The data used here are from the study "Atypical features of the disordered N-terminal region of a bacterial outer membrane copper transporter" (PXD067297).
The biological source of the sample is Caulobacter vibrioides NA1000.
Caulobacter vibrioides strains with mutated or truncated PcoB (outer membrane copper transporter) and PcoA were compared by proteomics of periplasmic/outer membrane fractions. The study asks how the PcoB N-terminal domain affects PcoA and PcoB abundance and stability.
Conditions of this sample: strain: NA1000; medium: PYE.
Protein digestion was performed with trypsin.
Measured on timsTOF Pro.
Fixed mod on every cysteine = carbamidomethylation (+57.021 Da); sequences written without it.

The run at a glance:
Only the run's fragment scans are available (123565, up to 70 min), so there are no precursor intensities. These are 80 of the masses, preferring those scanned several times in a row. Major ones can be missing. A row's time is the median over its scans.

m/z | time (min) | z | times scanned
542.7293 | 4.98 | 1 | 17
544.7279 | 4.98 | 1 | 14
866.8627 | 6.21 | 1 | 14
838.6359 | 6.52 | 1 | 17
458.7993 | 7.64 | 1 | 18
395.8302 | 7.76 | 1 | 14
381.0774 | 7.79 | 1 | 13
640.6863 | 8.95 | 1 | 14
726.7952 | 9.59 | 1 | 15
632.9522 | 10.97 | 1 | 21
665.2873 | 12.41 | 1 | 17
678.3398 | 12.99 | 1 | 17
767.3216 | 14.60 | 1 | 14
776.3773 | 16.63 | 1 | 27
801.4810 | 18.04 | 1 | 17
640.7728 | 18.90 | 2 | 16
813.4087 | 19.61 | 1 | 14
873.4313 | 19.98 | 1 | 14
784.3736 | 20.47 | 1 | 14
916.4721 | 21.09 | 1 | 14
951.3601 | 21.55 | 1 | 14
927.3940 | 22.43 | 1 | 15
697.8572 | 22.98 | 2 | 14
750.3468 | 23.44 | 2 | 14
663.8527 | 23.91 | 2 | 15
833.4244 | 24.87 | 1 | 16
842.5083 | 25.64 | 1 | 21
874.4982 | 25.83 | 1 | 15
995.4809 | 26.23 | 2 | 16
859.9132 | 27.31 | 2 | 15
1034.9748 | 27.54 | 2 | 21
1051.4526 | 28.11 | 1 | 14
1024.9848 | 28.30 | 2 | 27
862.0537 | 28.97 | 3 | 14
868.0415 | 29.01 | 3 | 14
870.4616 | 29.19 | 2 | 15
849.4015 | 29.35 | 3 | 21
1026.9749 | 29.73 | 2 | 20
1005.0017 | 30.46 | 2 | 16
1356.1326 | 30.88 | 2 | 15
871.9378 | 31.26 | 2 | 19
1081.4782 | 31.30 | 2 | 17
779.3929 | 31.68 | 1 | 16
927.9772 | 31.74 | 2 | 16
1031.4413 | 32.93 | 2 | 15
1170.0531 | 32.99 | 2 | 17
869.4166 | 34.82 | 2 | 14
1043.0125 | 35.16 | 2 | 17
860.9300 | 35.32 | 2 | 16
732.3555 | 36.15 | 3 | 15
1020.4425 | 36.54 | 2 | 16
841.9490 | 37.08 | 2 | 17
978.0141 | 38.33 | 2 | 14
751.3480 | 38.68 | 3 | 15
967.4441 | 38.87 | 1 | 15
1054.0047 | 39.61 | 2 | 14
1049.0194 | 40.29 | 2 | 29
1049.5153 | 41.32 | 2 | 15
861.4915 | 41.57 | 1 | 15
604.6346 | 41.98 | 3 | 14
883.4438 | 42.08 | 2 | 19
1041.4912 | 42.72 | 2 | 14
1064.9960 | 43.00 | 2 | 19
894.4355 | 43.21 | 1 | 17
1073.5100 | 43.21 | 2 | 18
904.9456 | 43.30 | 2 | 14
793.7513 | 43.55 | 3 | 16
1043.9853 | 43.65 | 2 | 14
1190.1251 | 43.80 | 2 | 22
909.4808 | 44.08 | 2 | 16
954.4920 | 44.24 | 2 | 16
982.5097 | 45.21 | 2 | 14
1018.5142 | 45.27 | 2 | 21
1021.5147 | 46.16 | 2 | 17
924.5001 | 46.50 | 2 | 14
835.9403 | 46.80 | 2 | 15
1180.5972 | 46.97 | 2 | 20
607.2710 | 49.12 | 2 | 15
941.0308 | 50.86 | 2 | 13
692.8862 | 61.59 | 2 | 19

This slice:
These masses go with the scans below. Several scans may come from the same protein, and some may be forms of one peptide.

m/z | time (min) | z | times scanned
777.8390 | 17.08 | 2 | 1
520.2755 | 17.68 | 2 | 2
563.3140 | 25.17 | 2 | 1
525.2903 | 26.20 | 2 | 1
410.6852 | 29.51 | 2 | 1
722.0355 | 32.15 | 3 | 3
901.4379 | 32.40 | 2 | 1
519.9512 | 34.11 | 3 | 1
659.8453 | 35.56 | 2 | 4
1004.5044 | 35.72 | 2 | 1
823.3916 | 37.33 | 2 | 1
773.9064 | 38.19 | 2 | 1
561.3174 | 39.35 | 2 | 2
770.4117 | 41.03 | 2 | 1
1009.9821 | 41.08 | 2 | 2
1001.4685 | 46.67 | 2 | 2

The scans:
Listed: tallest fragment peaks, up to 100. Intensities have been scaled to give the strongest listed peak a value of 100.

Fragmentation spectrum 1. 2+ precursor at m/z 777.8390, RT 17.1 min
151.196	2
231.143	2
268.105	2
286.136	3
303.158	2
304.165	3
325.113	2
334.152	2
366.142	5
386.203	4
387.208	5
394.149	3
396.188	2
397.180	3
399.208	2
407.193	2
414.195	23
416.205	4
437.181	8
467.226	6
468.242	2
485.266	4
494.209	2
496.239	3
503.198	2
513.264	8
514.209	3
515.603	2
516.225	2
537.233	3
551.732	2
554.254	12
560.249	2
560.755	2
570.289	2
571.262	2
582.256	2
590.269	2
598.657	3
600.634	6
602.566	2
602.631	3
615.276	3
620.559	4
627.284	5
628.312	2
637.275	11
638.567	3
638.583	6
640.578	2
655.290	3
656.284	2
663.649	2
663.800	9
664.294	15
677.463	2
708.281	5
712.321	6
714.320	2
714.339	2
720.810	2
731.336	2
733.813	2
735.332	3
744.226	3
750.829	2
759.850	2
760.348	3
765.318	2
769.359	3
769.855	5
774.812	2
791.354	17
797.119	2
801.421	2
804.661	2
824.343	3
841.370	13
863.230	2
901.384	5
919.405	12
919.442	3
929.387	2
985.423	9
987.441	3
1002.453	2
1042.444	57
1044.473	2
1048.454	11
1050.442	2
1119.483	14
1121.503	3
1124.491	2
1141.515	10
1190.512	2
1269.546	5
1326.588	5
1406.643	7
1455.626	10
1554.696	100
Ions assigned: none made
First choice: unidentified

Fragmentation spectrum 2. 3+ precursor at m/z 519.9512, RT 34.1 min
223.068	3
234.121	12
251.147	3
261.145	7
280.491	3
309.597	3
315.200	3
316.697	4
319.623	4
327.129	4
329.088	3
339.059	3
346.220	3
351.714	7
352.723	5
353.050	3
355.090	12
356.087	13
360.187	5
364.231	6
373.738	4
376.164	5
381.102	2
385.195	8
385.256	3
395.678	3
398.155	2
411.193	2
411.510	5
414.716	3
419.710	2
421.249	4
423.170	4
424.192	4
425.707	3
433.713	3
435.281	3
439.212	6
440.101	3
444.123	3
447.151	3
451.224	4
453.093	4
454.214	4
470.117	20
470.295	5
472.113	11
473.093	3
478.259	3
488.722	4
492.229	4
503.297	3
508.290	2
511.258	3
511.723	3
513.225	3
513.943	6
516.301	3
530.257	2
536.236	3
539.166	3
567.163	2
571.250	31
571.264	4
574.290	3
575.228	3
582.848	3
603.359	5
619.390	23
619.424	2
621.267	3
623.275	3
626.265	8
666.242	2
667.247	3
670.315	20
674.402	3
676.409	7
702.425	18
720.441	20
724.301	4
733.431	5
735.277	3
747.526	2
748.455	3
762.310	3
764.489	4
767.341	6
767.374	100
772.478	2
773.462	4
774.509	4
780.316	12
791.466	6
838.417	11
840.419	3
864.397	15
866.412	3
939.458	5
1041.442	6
Ions assigned: {"y4": 571.250, "y5": 670.315, "y6": 767.374, "y7": 838.417, "y7^2": 419.710, "y8": 939.458, "b2": 251.147, "b3": 364.231, "b4": 421.249, "b6": 619.390, "b7": 720.441, "b8": 791.466, "y7-NH3^2": 411.193, "y9-NH3^2": 511.258, "b3-H2O": 346.220, "b7-H2O": 702.425, "b7-H2O^2": 351.714, "b8-H2O": 773.462, "precursor-H2O^3": 513.943, "PVY internal": 360.187, "VYC internal": 423.170, "PVYCT internal": 621.267}
First choice: LHLGVVTAPVYCTK, 0.99
Source protein: Ribonuclease D (CCNA_03717, A0A0H3CFR3)

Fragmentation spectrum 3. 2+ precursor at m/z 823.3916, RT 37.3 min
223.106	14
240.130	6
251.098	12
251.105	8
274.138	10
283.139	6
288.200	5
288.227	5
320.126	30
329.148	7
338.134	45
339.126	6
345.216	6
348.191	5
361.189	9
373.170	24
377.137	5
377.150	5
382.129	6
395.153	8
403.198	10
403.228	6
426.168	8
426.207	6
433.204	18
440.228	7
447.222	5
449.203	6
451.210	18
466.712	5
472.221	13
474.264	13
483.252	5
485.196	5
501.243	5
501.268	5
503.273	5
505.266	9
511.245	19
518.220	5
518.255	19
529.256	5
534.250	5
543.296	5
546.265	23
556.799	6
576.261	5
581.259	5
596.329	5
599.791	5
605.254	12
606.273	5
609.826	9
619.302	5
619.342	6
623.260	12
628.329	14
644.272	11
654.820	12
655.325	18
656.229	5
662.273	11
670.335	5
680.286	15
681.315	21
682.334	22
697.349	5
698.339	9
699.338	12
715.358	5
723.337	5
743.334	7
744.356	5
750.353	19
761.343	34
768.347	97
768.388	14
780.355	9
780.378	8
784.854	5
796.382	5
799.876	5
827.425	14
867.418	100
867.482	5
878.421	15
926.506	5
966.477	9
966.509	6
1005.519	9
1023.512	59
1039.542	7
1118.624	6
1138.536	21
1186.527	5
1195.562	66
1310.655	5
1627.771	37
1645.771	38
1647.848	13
Ions assigned: {"y2": 288.200, "y3": 403.228, "y4": 518.255, "y5": 681.315, "y6": 768.347, "y7": 867.418, "y8": 966.477, "y9": 1023.512, "y10": 1138.536, "y11": 1195.562, "y12^2": 654.820, "y13^2": 698.339, "b2": 251.105, "b3": 338.134, "b4": 451.210, "b6": 623.260, "b7": 680.286, "b9": 878.421, "y6-H2O": 750.353, "b3-H2O": 320.126, "b4-H2O": 433.204, "b6-H2O": 605.254, "b7-H2O": 662.273, "b8-H2O": 761.343, "a2": 223.106, "precursor": 1645.771, "SLGD internal": 373.170, "y12^2 iso1": 655.325}
First choice: SYSLGDGVVSYDDLR, 0.99
Source protein: Lipoprotein (CCNA_02021, A0A0H3CAX4)

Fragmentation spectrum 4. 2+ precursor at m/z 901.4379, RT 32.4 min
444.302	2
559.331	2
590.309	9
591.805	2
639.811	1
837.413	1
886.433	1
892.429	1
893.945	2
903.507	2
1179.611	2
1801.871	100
Relative to scan 3, the neutral mass is about 156.09 Da heavier. Moved by the same mass: scan 3's y2 to 444.302 (y3 here), y3 to 559.331 (y4 here), y5 to 837.413 (y6 here), y9 to 1179.611 (y10 here).
Ions assigned: {"y3": 444.302, "y4": 559.331, "y6": 837.413, "y10": 1179.611, "y10^2": 590.309, "precursor-H2O^2": 892.429, "precursor": 1801.871}
First choice: SYSLGDGVVSYDDLRR, 0.90
Source protein: Lipoprotein (CCNA_02021, A0A0H3CAX4)

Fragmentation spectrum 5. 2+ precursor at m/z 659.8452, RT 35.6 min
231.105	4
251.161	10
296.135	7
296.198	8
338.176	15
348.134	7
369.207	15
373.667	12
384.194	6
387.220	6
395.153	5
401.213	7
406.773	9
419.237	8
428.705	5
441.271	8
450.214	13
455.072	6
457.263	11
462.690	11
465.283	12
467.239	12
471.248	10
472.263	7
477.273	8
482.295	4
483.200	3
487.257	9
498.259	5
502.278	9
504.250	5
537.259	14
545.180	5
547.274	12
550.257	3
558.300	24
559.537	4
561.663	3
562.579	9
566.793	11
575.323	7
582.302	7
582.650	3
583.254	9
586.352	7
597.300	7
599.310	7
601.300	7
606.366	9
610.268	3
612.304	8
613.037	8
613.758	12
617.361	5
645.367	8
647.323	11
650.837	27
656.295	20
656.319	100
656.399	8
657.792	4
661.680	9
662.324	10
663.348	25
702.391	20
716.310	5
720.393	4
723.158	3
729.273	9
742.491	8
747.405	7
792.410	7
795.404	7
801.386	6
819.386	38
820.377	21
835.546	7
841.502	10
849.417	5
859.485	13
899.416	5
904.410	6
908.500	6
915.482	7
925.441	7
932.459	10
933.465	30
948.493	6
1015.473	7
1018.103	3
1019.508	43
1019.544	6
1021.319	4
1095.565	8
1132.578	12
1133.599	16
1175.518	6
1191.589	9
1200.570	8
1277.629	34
Ions assigned: {"y4": 498.259, "y5": 599.310, "y6": 656.319, "y7": 819.386, "y8": 932.459, "y9": 1019.508, "y10": 1132.578, "y10^2": 566.793, "b4": 387.220, "b7": 720.393, "y7-H2O": 801.386, "b4-H2O": 369.207, "b5-H2O": 482.295, "b6-H2O": 645.367, "b7-H2O": 702.391, "precursor-H2O^2": 650.837}
First choice: SVLSLYGTYTSK, 0.99
Source protein: TonB dependent receptor (CCNA_02743, A0A0H3C9W4)

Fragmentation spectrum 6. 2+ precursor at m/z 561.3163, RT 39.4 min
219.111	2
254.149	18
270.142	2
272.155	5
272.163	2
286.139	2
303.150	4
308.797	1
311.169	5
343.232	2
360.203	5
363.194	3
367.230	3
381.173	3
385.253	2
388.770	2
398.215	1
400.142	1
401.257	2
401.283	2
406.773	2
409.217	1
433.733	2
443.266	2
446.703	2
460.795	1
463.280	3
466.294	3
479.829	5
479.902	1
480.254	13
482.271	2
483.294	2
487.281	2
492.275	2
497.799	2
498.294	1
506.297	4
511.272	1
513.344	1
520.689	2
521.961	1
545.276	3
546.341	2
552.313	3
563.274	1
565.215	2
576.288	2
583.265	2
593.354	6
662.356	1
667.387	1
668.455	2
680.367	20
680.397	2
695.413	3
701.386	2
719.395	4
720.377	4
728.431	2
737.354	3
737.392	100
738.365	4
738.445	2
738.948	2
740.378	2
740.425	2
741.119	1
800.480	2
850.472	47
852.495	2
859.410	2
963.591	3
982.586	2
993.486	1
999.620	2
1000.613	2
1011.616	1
Ions assigned: {"y3": 409.217, "y4": 480.254, "y6": 680.367, "y7": 737.392, "y8": 850.472, "b3": 272.163, "y6-H2O": 662.356, "b3-H2O": 254.149, "b4-H2O": 367.230, "b8-H2O": 695.413, "precursor-H2O^2": 552.313}
First choice: GTLIGSLAAYR, 0.99
Source protein: TonB dependent receptor (CCNA_02743, A0A0H3C9W4)

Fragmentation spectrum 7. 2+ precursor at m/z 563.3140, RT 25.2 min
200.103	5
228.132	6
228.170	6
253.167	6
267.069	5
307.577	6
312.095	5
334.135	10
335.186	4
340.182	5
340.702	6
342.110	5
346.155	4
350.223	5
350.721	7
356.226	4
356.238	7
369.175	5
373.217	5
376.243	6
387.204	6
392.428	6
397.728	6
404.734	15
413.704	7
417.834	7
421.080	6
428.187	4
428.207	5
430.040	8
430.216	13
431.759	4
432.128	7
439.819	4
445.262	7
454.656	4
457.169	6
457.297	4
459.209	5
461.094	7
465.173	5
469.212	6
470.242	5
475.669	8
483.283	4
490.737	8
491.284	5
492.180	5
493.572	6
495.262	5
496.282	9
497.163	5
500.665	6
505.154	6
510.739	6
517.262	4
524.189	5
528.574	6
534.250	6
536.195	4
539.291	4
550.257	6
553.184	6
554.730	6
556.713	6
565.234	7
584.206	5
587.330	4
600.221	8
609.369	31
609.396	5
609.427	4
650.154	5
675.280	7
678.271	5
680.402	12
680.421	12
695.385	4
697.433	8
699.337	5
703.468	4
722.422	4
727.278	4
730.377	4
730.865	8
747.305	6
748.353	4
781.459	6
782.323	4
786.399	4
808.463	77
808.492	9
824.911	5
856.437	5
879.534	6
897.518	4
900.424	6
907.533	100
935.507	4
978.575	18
Ions assigned: {"y5": 517.262, "y8": 856.437, "b5": 609.369, "b6": 680.402, "b6^2": 340.702, "b7": 808.463, "b7^2": 404.734, "b8": 907.533, "b9": 978.575, "y4-H2O": 428.207, "b2-NH3": 253.167, "b3-NH3": 350.223, "b8-H2O^2": 445.262, "a8": 879.534, "PIE internal": 340.182, "RPIE internal": 496.282}
First choice: LRPIEAQVAE, 0.98
Source protein: Acyl-CoA dehydrogenase, short-chain specific (CCNA_00436, A0A0H3C4N6)

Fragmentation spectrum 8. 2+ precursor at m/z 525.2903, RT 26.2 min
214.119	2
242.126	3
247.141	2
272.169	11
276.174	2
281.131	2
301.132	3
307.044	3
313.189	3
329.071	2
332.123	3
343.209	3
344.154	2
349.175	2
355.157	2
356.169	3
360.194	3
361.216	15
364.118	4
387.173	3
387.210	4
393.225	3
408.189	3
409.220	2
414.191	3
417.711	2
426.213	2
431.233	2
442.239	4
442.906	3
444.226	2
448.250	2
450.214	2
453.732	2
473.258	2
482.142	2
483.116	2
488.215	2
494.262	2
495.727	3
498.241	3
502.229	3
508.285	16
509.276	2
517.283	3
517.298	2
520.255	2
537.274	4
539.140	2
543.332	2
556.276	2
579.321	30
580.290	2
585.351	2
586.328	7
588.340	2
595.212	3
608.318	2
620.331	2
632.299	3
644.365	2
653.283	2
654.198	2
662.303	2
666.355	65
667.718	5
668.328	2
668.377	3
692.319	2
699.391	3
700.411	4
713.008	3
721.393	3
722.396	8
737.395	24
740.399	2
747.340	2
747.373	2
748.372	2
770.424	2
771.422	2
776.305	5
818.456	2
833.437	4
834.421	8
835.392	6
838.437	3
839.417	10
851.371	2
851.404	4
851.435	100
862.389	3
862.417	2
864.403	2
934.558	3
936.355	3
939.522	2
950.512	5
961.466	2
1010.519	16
Ions assigned: {"y3": 361.216, "y4": 508.285, "y5": 579.321, "y6": 666.355, "y7": 737.395, "y8": 851.435, "y9": 950.512, "b3": 313.189, "y3-H2O": 343.209, "y7-H2O^2": 360.194, "y8-H2O": 833.437, "y8-NH3": 834.421, "y8-NH3^2": 417.711, "b8-H2O": 770.424, "VN internal": 214.119, "FV internal": 247.141, "NASA internal": 344.154}
First choice: VVNASAFVSR, 0.99
Source protein: TonB dependent receptor (CCNA_02743, A0A0H3C9W4)

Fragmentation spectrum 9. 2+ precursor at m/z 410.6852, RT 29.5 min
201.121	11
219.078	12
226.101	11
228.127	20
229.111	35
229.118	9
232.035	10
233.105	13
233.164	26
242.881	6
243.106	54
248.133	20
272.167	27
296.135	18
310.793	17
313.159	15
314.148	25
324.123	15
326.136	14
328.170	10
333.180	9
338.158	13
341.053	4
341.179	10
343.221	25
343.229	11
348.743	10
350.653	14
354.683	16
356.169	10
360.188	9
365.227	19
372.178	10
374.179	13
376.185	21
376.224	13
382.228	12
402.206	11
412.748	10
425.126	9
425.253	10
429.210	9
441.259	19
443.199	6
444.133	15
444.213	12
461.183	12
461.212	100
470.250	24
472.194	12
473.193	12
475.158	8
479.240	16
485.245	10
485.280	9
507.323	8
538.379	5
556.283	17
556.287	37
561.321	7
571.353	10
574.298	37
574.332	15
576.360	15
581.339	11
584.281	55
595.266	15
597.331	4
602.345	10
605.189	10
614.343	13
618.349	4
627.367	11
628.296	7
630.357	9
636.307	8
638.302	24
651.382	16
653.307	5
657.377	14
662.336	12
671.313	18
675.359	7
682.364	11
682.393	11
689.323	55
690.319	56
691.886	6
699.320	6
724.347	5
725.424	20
Ions assigned: {"y2": 243.106, "y3": 314.148, "y4": 461.212, "y5": 574.298, "y6": 689.323, "y3-H2O": 296.135, "y4-H2O": 443.199, "y5-H2O": 556.287, "y6-H2O": 671.313, "a2": 219.078, "FAH internal": 356.169, "DIF internal": 376.185}
First choice: MDIFAHS, 0.99
Source protein: Ribonuclease D (CCNA_03717, A0A0H3CFR3)

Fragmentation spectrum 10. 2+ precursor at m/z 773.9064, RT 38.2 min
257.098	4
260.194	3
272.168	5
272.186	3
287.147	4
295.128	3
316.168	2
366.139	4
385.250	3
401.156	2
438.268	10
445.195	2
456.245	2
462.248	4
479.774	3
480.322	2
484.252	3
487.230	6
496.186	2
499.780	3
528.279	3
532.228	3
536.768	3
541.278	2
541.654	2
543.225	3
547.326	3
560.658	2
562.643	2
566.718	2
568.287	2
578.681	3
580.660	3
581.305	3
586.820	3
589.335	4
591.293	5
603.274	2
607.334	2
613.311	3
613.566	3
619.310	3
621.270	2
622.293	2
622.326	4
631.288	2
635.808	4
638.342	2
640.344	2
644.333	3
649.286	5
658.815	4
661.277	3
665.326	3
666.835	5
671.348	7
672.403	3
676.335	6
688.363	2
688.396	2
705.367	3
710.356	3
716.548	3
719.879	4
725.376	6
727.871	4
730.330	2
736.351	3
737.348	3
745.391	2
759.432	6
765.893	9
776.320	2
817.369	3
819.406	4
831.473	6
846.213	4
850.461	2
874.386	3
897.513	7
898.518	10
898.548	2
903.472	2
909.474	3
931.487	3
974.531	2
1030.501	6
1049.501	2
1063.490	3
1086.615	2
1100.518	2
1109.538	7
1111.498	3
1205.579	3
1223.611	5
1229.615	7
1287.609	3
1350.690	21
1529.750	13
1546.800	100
Ions assigned: {"y2": 272.168, "y3": 385.250, "y6": 745.391, "y9": 1109.538, "y11": 1350.690, "y12^2": 725.376, "b4": 438.268, "b8": 903.472, "b9": 1063.490, "y10-NH3": 1205.579, "y11-H2O^2": 666.835, "b6-NH3": 622.326, "precursor": 1546.800}
First choice: PVQLSNYTCVIPR, 0.65
Source protein: Lipoprotein (CCNA_02021, A0A0H3CAX4), if the peptide is right

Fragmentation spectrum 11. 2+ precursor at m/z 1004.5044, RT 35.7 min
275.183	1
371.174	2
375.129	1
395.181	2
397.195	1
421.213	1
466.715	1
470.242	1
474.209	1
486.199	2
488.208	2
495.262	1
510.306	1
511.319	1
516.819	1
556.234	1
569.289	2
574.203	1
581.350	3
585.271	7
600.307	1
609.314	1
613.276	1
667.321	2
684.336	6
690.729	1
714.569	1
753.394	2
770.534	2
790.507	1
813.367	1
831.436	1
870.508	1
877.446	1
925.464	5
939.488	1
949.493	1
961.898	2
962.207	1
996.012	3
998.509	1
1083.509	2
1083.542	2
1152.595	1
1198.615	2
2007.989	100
Ions assigned: {"y4": 510.306, "y5": 581.350, "y7": 753.394, "y11": 1083.509, "b4": 486.199, "b5": 585.271, "b6": 684.336, "b8": 925.464, "b10": 1083.542, "precursor": 2007.989}
First choice: DPLCVVQLSAGDGDAHVVR, 0.90
Source protein: Ribonuclease D (CCNA_03717, A0A0H3CFR3)

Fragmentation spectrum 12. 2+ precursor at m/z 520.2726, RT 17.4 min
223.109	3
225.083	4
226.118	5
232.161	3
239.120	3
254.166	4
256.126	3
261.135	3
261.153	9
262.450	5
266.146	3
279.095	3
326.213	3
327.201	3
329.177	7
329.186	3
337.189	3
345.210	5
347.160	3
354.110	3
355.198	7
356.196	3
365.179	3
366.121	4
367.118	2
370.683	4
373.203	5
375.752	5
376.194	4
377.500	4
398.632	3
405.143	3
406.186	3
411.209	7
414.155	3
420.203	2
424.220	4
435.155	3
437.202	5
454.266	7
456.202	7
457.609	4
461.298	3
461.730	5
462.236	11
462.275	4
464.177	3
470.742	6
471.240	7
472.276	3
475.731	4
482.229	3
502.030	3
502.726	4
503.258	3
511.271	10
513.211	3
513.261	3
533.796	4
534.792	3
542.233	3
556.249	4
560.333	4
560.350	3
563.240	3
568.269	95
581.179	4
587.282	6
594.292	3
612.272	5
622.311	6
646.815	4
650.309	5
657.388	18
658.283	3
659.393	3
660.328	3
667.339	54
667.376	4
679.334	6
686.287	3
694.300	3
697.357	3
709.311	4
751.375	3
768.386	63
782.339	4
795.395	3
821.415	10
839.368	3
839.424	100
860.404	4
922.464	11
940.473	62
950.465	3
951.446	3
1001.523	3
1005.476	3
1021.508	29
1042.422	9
Ions assigned: {"y2": 261.153, "y3": 424.220, "y5": 568.269, "y6": 667.339, "y7": 768.386, "y8": 839.424, "y9": 940.473, "y9^2": 470.742, "b4": 373.203, "b5": 472.276, "y6-NH3": 650.309, "y8-H2O": 821.415, "y8-H2O^2": 411.209, "y9-H2O": 922.464, "y9-H2O^2": 461.730, "b4-H2O": 355.198, "b5-H2O": 454.266, "a4": 345.210, "precursor-H2O^2": 511.271, "y9^2 iso1": 471.240}
First choice: VTATVGSYNK, 0.99
Source protein: TonB dependent receptor (CCNA_02743, A0A0H3C9W4)

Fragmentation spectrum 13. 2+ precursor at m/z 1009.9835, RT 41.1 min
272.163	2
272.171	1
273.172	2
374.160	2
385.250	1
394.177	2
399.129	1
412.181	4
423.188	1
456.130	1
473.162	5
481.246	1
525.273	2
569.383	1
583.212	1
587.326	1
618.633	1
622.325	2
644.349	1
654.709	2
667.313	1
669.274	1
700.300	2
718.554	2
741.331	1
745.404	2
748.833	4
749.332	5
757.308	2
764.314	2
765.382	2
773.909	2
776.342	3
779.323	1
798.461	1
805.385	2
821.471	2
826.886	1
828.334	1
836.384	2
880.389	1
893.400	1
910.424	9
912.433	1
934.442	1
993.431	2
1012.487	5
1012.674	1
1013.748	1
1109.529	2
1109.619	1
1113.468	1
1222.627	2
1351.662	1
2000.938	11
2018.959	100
Ions assigned: {"y2": 272.171, "y3": 385.250, "y5": 644.349, "y6": 745.404, "y9": 1109.529, "y10": 1222.627, "y13^2": 773.909, "b5": 473.162, "b7": 669.274, "b9": 910.424, "y13-NH3^2": 765.382, "b5-NH3": 456.130, "b8-H2O": 779.323, "b9-NH3": 893.400, "precursor": 2018.959}
First choice: QDGGDPVQLSNYTCVIPR, 0.90
Source protein: Lipoprotein (CCNA_02021, A0A0H3CAX4)

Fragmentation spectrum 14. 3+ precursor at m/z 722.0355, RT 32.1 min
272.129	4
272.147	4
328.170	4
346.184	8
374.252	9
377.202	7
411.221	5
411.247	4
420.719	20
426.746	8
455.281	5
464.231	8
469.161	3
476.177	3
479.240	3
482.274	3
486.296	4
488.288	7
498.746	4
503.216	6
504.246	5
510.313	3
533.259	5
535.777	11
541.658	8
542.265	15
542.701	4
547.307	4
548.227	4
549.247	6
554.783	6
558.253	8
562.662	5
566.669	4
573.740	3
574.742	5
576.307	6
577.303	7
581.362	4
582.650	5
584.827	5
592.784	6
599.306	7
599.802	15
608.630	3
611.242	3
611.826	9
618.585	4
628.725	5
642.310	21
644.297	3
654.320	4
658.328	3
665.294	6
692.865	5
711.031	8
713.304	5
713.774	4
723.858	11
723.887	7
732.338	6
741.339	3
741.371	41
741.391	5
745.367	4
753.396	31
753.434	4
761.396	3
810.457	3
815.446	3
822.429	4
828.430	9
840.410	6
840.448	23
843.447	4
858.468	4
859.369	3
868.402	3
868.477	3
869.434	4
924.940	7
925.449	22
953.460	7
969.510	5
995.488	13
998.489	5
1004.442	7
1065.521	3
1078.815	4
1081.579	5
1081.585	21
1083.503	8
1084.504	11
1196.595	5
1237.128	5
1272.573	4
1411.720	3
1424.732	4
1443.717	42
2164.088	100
Compared with scan 11, this peptide measures about 156.09 Da heavier. Shared peaks include scan 11's y4, y5, y7 and y11. Shifted by that mass: that scan's b5 to 741.371 (b6 here).
Ions assigned: {"y4": 510.313, "y5": 581.362, "y7": 753.396, "y7^2": 377.202, "y9": 925.449, "y10^2": 498.746, "y11": 1083.503, "y11^2": 542.265, "y12": 1196.595, "y17^3": 599.306, "b4": 482.274, "b5": 642.310, "b6": 741.371, "b7": 840.448, "b7^2": 420.719, "b9": 1081.585, "b13": 1411.720, "b19^2": 995.488, "y11-H2O": 1065.521, "y11-H2O^2": 533.259, "y13-NH3^2": 654.320, "b7-H2O": 822.429, "b10-NH3^2": 576.307, "b11-NH3^2": 611.826, "precursor": 2164.088, "y11 iso1": 1084.504}
First choice: RDPLCVVQLSAGDGDAHVVR, 0.99
Source protein: Ribonuclease D (CCNA_03717, A0A0H3CFR3)

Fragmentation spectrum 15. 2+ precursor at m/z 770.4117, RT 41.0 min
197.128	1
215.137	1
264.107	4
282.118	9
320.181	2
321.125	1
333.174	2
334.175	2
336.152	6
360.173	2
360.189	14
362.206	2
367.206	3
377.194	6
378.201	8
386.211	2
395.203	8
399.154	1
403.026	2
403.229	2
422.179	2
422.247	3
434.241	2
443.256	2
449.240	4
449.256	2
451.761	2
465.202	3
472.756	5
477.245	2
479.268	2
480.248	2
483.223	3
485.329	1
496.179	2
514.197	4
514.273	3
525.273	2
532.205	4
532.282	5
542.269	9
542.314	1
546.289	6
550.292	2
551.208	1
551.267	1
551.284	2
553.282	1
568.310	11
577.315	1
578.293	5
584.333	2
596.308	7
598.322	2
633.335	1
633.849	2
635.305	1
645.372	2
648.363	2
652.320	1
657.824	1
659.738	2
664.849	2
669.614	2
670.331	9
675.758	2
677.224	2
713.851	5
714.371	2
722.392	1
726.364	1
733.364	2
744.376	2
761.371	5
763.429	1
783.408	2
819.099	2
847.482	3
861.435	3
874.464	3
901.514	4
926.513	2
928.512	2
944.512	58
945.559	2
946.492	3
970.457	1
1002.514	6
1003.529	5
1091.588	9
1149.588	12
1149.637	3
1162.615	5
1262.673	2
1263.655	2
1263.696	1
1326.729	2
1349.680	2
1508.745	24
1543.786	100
Ions assigned: {"y6": 532.282, "y7": 645.372, "y10": 944.512, "y10^2": 472.756, "y11": 1091.588, "y11^2": 546.289, "y12": 1162.615, "b2": 215.137, "b3": 378.201, "b4": 449.240, "b5": 596.308, "y4-H2O": 386.211, "y6-H2O": 514.273, "y10-H2O": 926.513, "b2-H2O": 197.128, "b3-H2O": 360.189, "b5-H2O": 578.293, "a5": 568.310, "TYA internal": 336.152, "TYAF internal": 483.223}
First choice: LTYAFPTTLGAASAR, 0.90
Source protein: TonB dependent receptor (CCNA_02743, A0A0H3C9W4)

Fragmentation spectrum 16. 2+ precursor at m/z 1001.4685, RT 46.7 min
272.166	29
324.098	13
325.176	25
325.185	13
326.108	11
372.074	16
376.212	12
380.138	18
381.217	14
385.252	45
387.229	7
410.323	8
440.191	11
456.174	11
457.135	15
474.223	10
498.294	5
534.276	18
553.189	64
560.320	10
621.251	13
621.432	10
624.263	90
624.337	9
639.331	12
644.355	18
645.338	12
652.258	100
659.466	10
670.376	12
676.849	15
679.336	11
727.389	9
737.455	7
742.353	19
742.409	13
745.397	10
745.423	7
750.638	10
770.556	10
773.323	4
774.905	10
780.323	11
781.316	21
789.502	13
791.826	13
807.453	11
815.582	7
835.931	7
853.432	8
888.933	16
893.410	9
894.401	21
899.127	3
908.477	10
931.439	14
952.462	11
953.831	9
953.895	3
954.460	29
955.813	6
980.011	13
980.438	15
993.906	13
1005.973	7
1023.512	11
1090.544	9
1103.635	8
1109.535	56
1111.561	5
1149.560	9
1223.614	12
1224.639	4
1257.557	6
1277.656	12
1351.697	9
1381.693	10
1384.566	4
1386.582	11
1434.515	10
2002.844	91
Compared with scan 13, the neutral mass is about 17.03 Da lighter. Recurring here: that scan's y2, y3, y5, y6 and y9. Moved by the same mass: that scan's b7 to 652.258, b9 to 893.410.
Ions assigned: {"y2": 272.166, "y3": 385.252, "y5": 644.355, "y6": 745.397, "y7": 908.477, "y9": 1109.535, "b6": 553.189, "b7": 652.258, "b8": 780.323, "b9": 893.410, "b10": 980.438, "b12": 1257.557, "y6-H2O": 727.389, "a7": 624.263, "PVQ internal": 325.185}
First choice: [-17.0265]-QDGGDPVQLSNYTCVIPR, 0.99
Source protein: Lipoprotein (CCNA_02021, A0A0H3CAX4)

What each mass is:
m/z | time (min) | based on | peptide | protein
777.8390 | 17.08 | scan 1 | unknown | -
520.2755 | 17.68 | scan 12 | VTATVGSYNK | TonB dependent receptor (A0A0H3C9W4)
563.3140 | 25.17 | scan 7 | LRPIEAQVAE | Acyl-CoA dehydrogenase, short-chain specific (A0A0H3C4N6)
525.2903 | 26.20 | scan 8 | VVNASAFVSR | TonB dependent receptor (A0A0H3C9W4)
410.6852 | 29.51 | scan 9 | MDIFAHS | Ribonuclease D (A0A0H3CFR3)
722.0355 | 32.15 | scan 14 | RDPLCVVQLSAGDGDAHVVR | Ribonuclease D (A0A0H3CFR3)
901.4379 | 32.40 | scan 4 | SYSLGDGVVSYDDLRR | Lipoprotein (A0A0H3CAX4)
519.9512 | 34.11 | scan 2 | LHLGVVTAPVYCTK | Ribonuclease D (A0A0H3CFR3)
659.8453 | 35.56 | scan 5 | SVLSLYGTYTSK | TonB dependent receptor (A0A0H3C9W4)
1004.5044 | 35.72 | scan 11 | DPLCVVQLSAGDGDAHVVR | Ribonuclease D (A0A0H3CFR3)
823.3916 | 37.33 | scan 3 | SYSLGDGVVSYDDLR | Lipoprotein (A0A0H3CAX4)
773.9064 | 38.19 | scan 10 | PVQLSNYTCVIPR (uncertain) | Lipoprotein (A0A0H3CAX4), if the peptide is right
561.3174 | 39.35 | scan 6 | GTLIGSLAAYR | TonB dependent receptor (A0A0H3C9W4)
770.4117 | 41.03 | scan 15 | LTYAFPTTLGAASAR | TonB dependent receptor (A0A0H3C9W4)
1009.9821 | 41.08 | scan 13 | QDGGDPVQLSNYTCVIPR | Lipoprotein (A0A0H3CAX4)
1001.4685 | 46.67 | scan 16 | [-17.0265]-QDGGDPVQLSNYTCVIPR | Lipoprotein (A0A0H3CAX4)

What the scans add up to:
- Scans 2, 9, 11 and 14: 4 peptides of Ribonuclease D (CCNA_03717, A0A0H3CFR3). These scans cover residues 34-53, 89-102 and 199-205 of its 205 residues.
- Scans 3, 4, 13 and 16: 3 peptides of Lipoprotein (CCNA_02021, A0A0H3CAX4). These scans cover residues 28-43 and 59-76 of its 79 residues. Scan 10 may belong here too.
- Scans 5, 6, 8, 12 and 15: 5 peptides of TonB dependent receptor (CCNA_02743, A0A0H3C9W4). These scans cover residues 184-193, 403-417, 594-604, 702-713 and 747-756 of its 802 residues.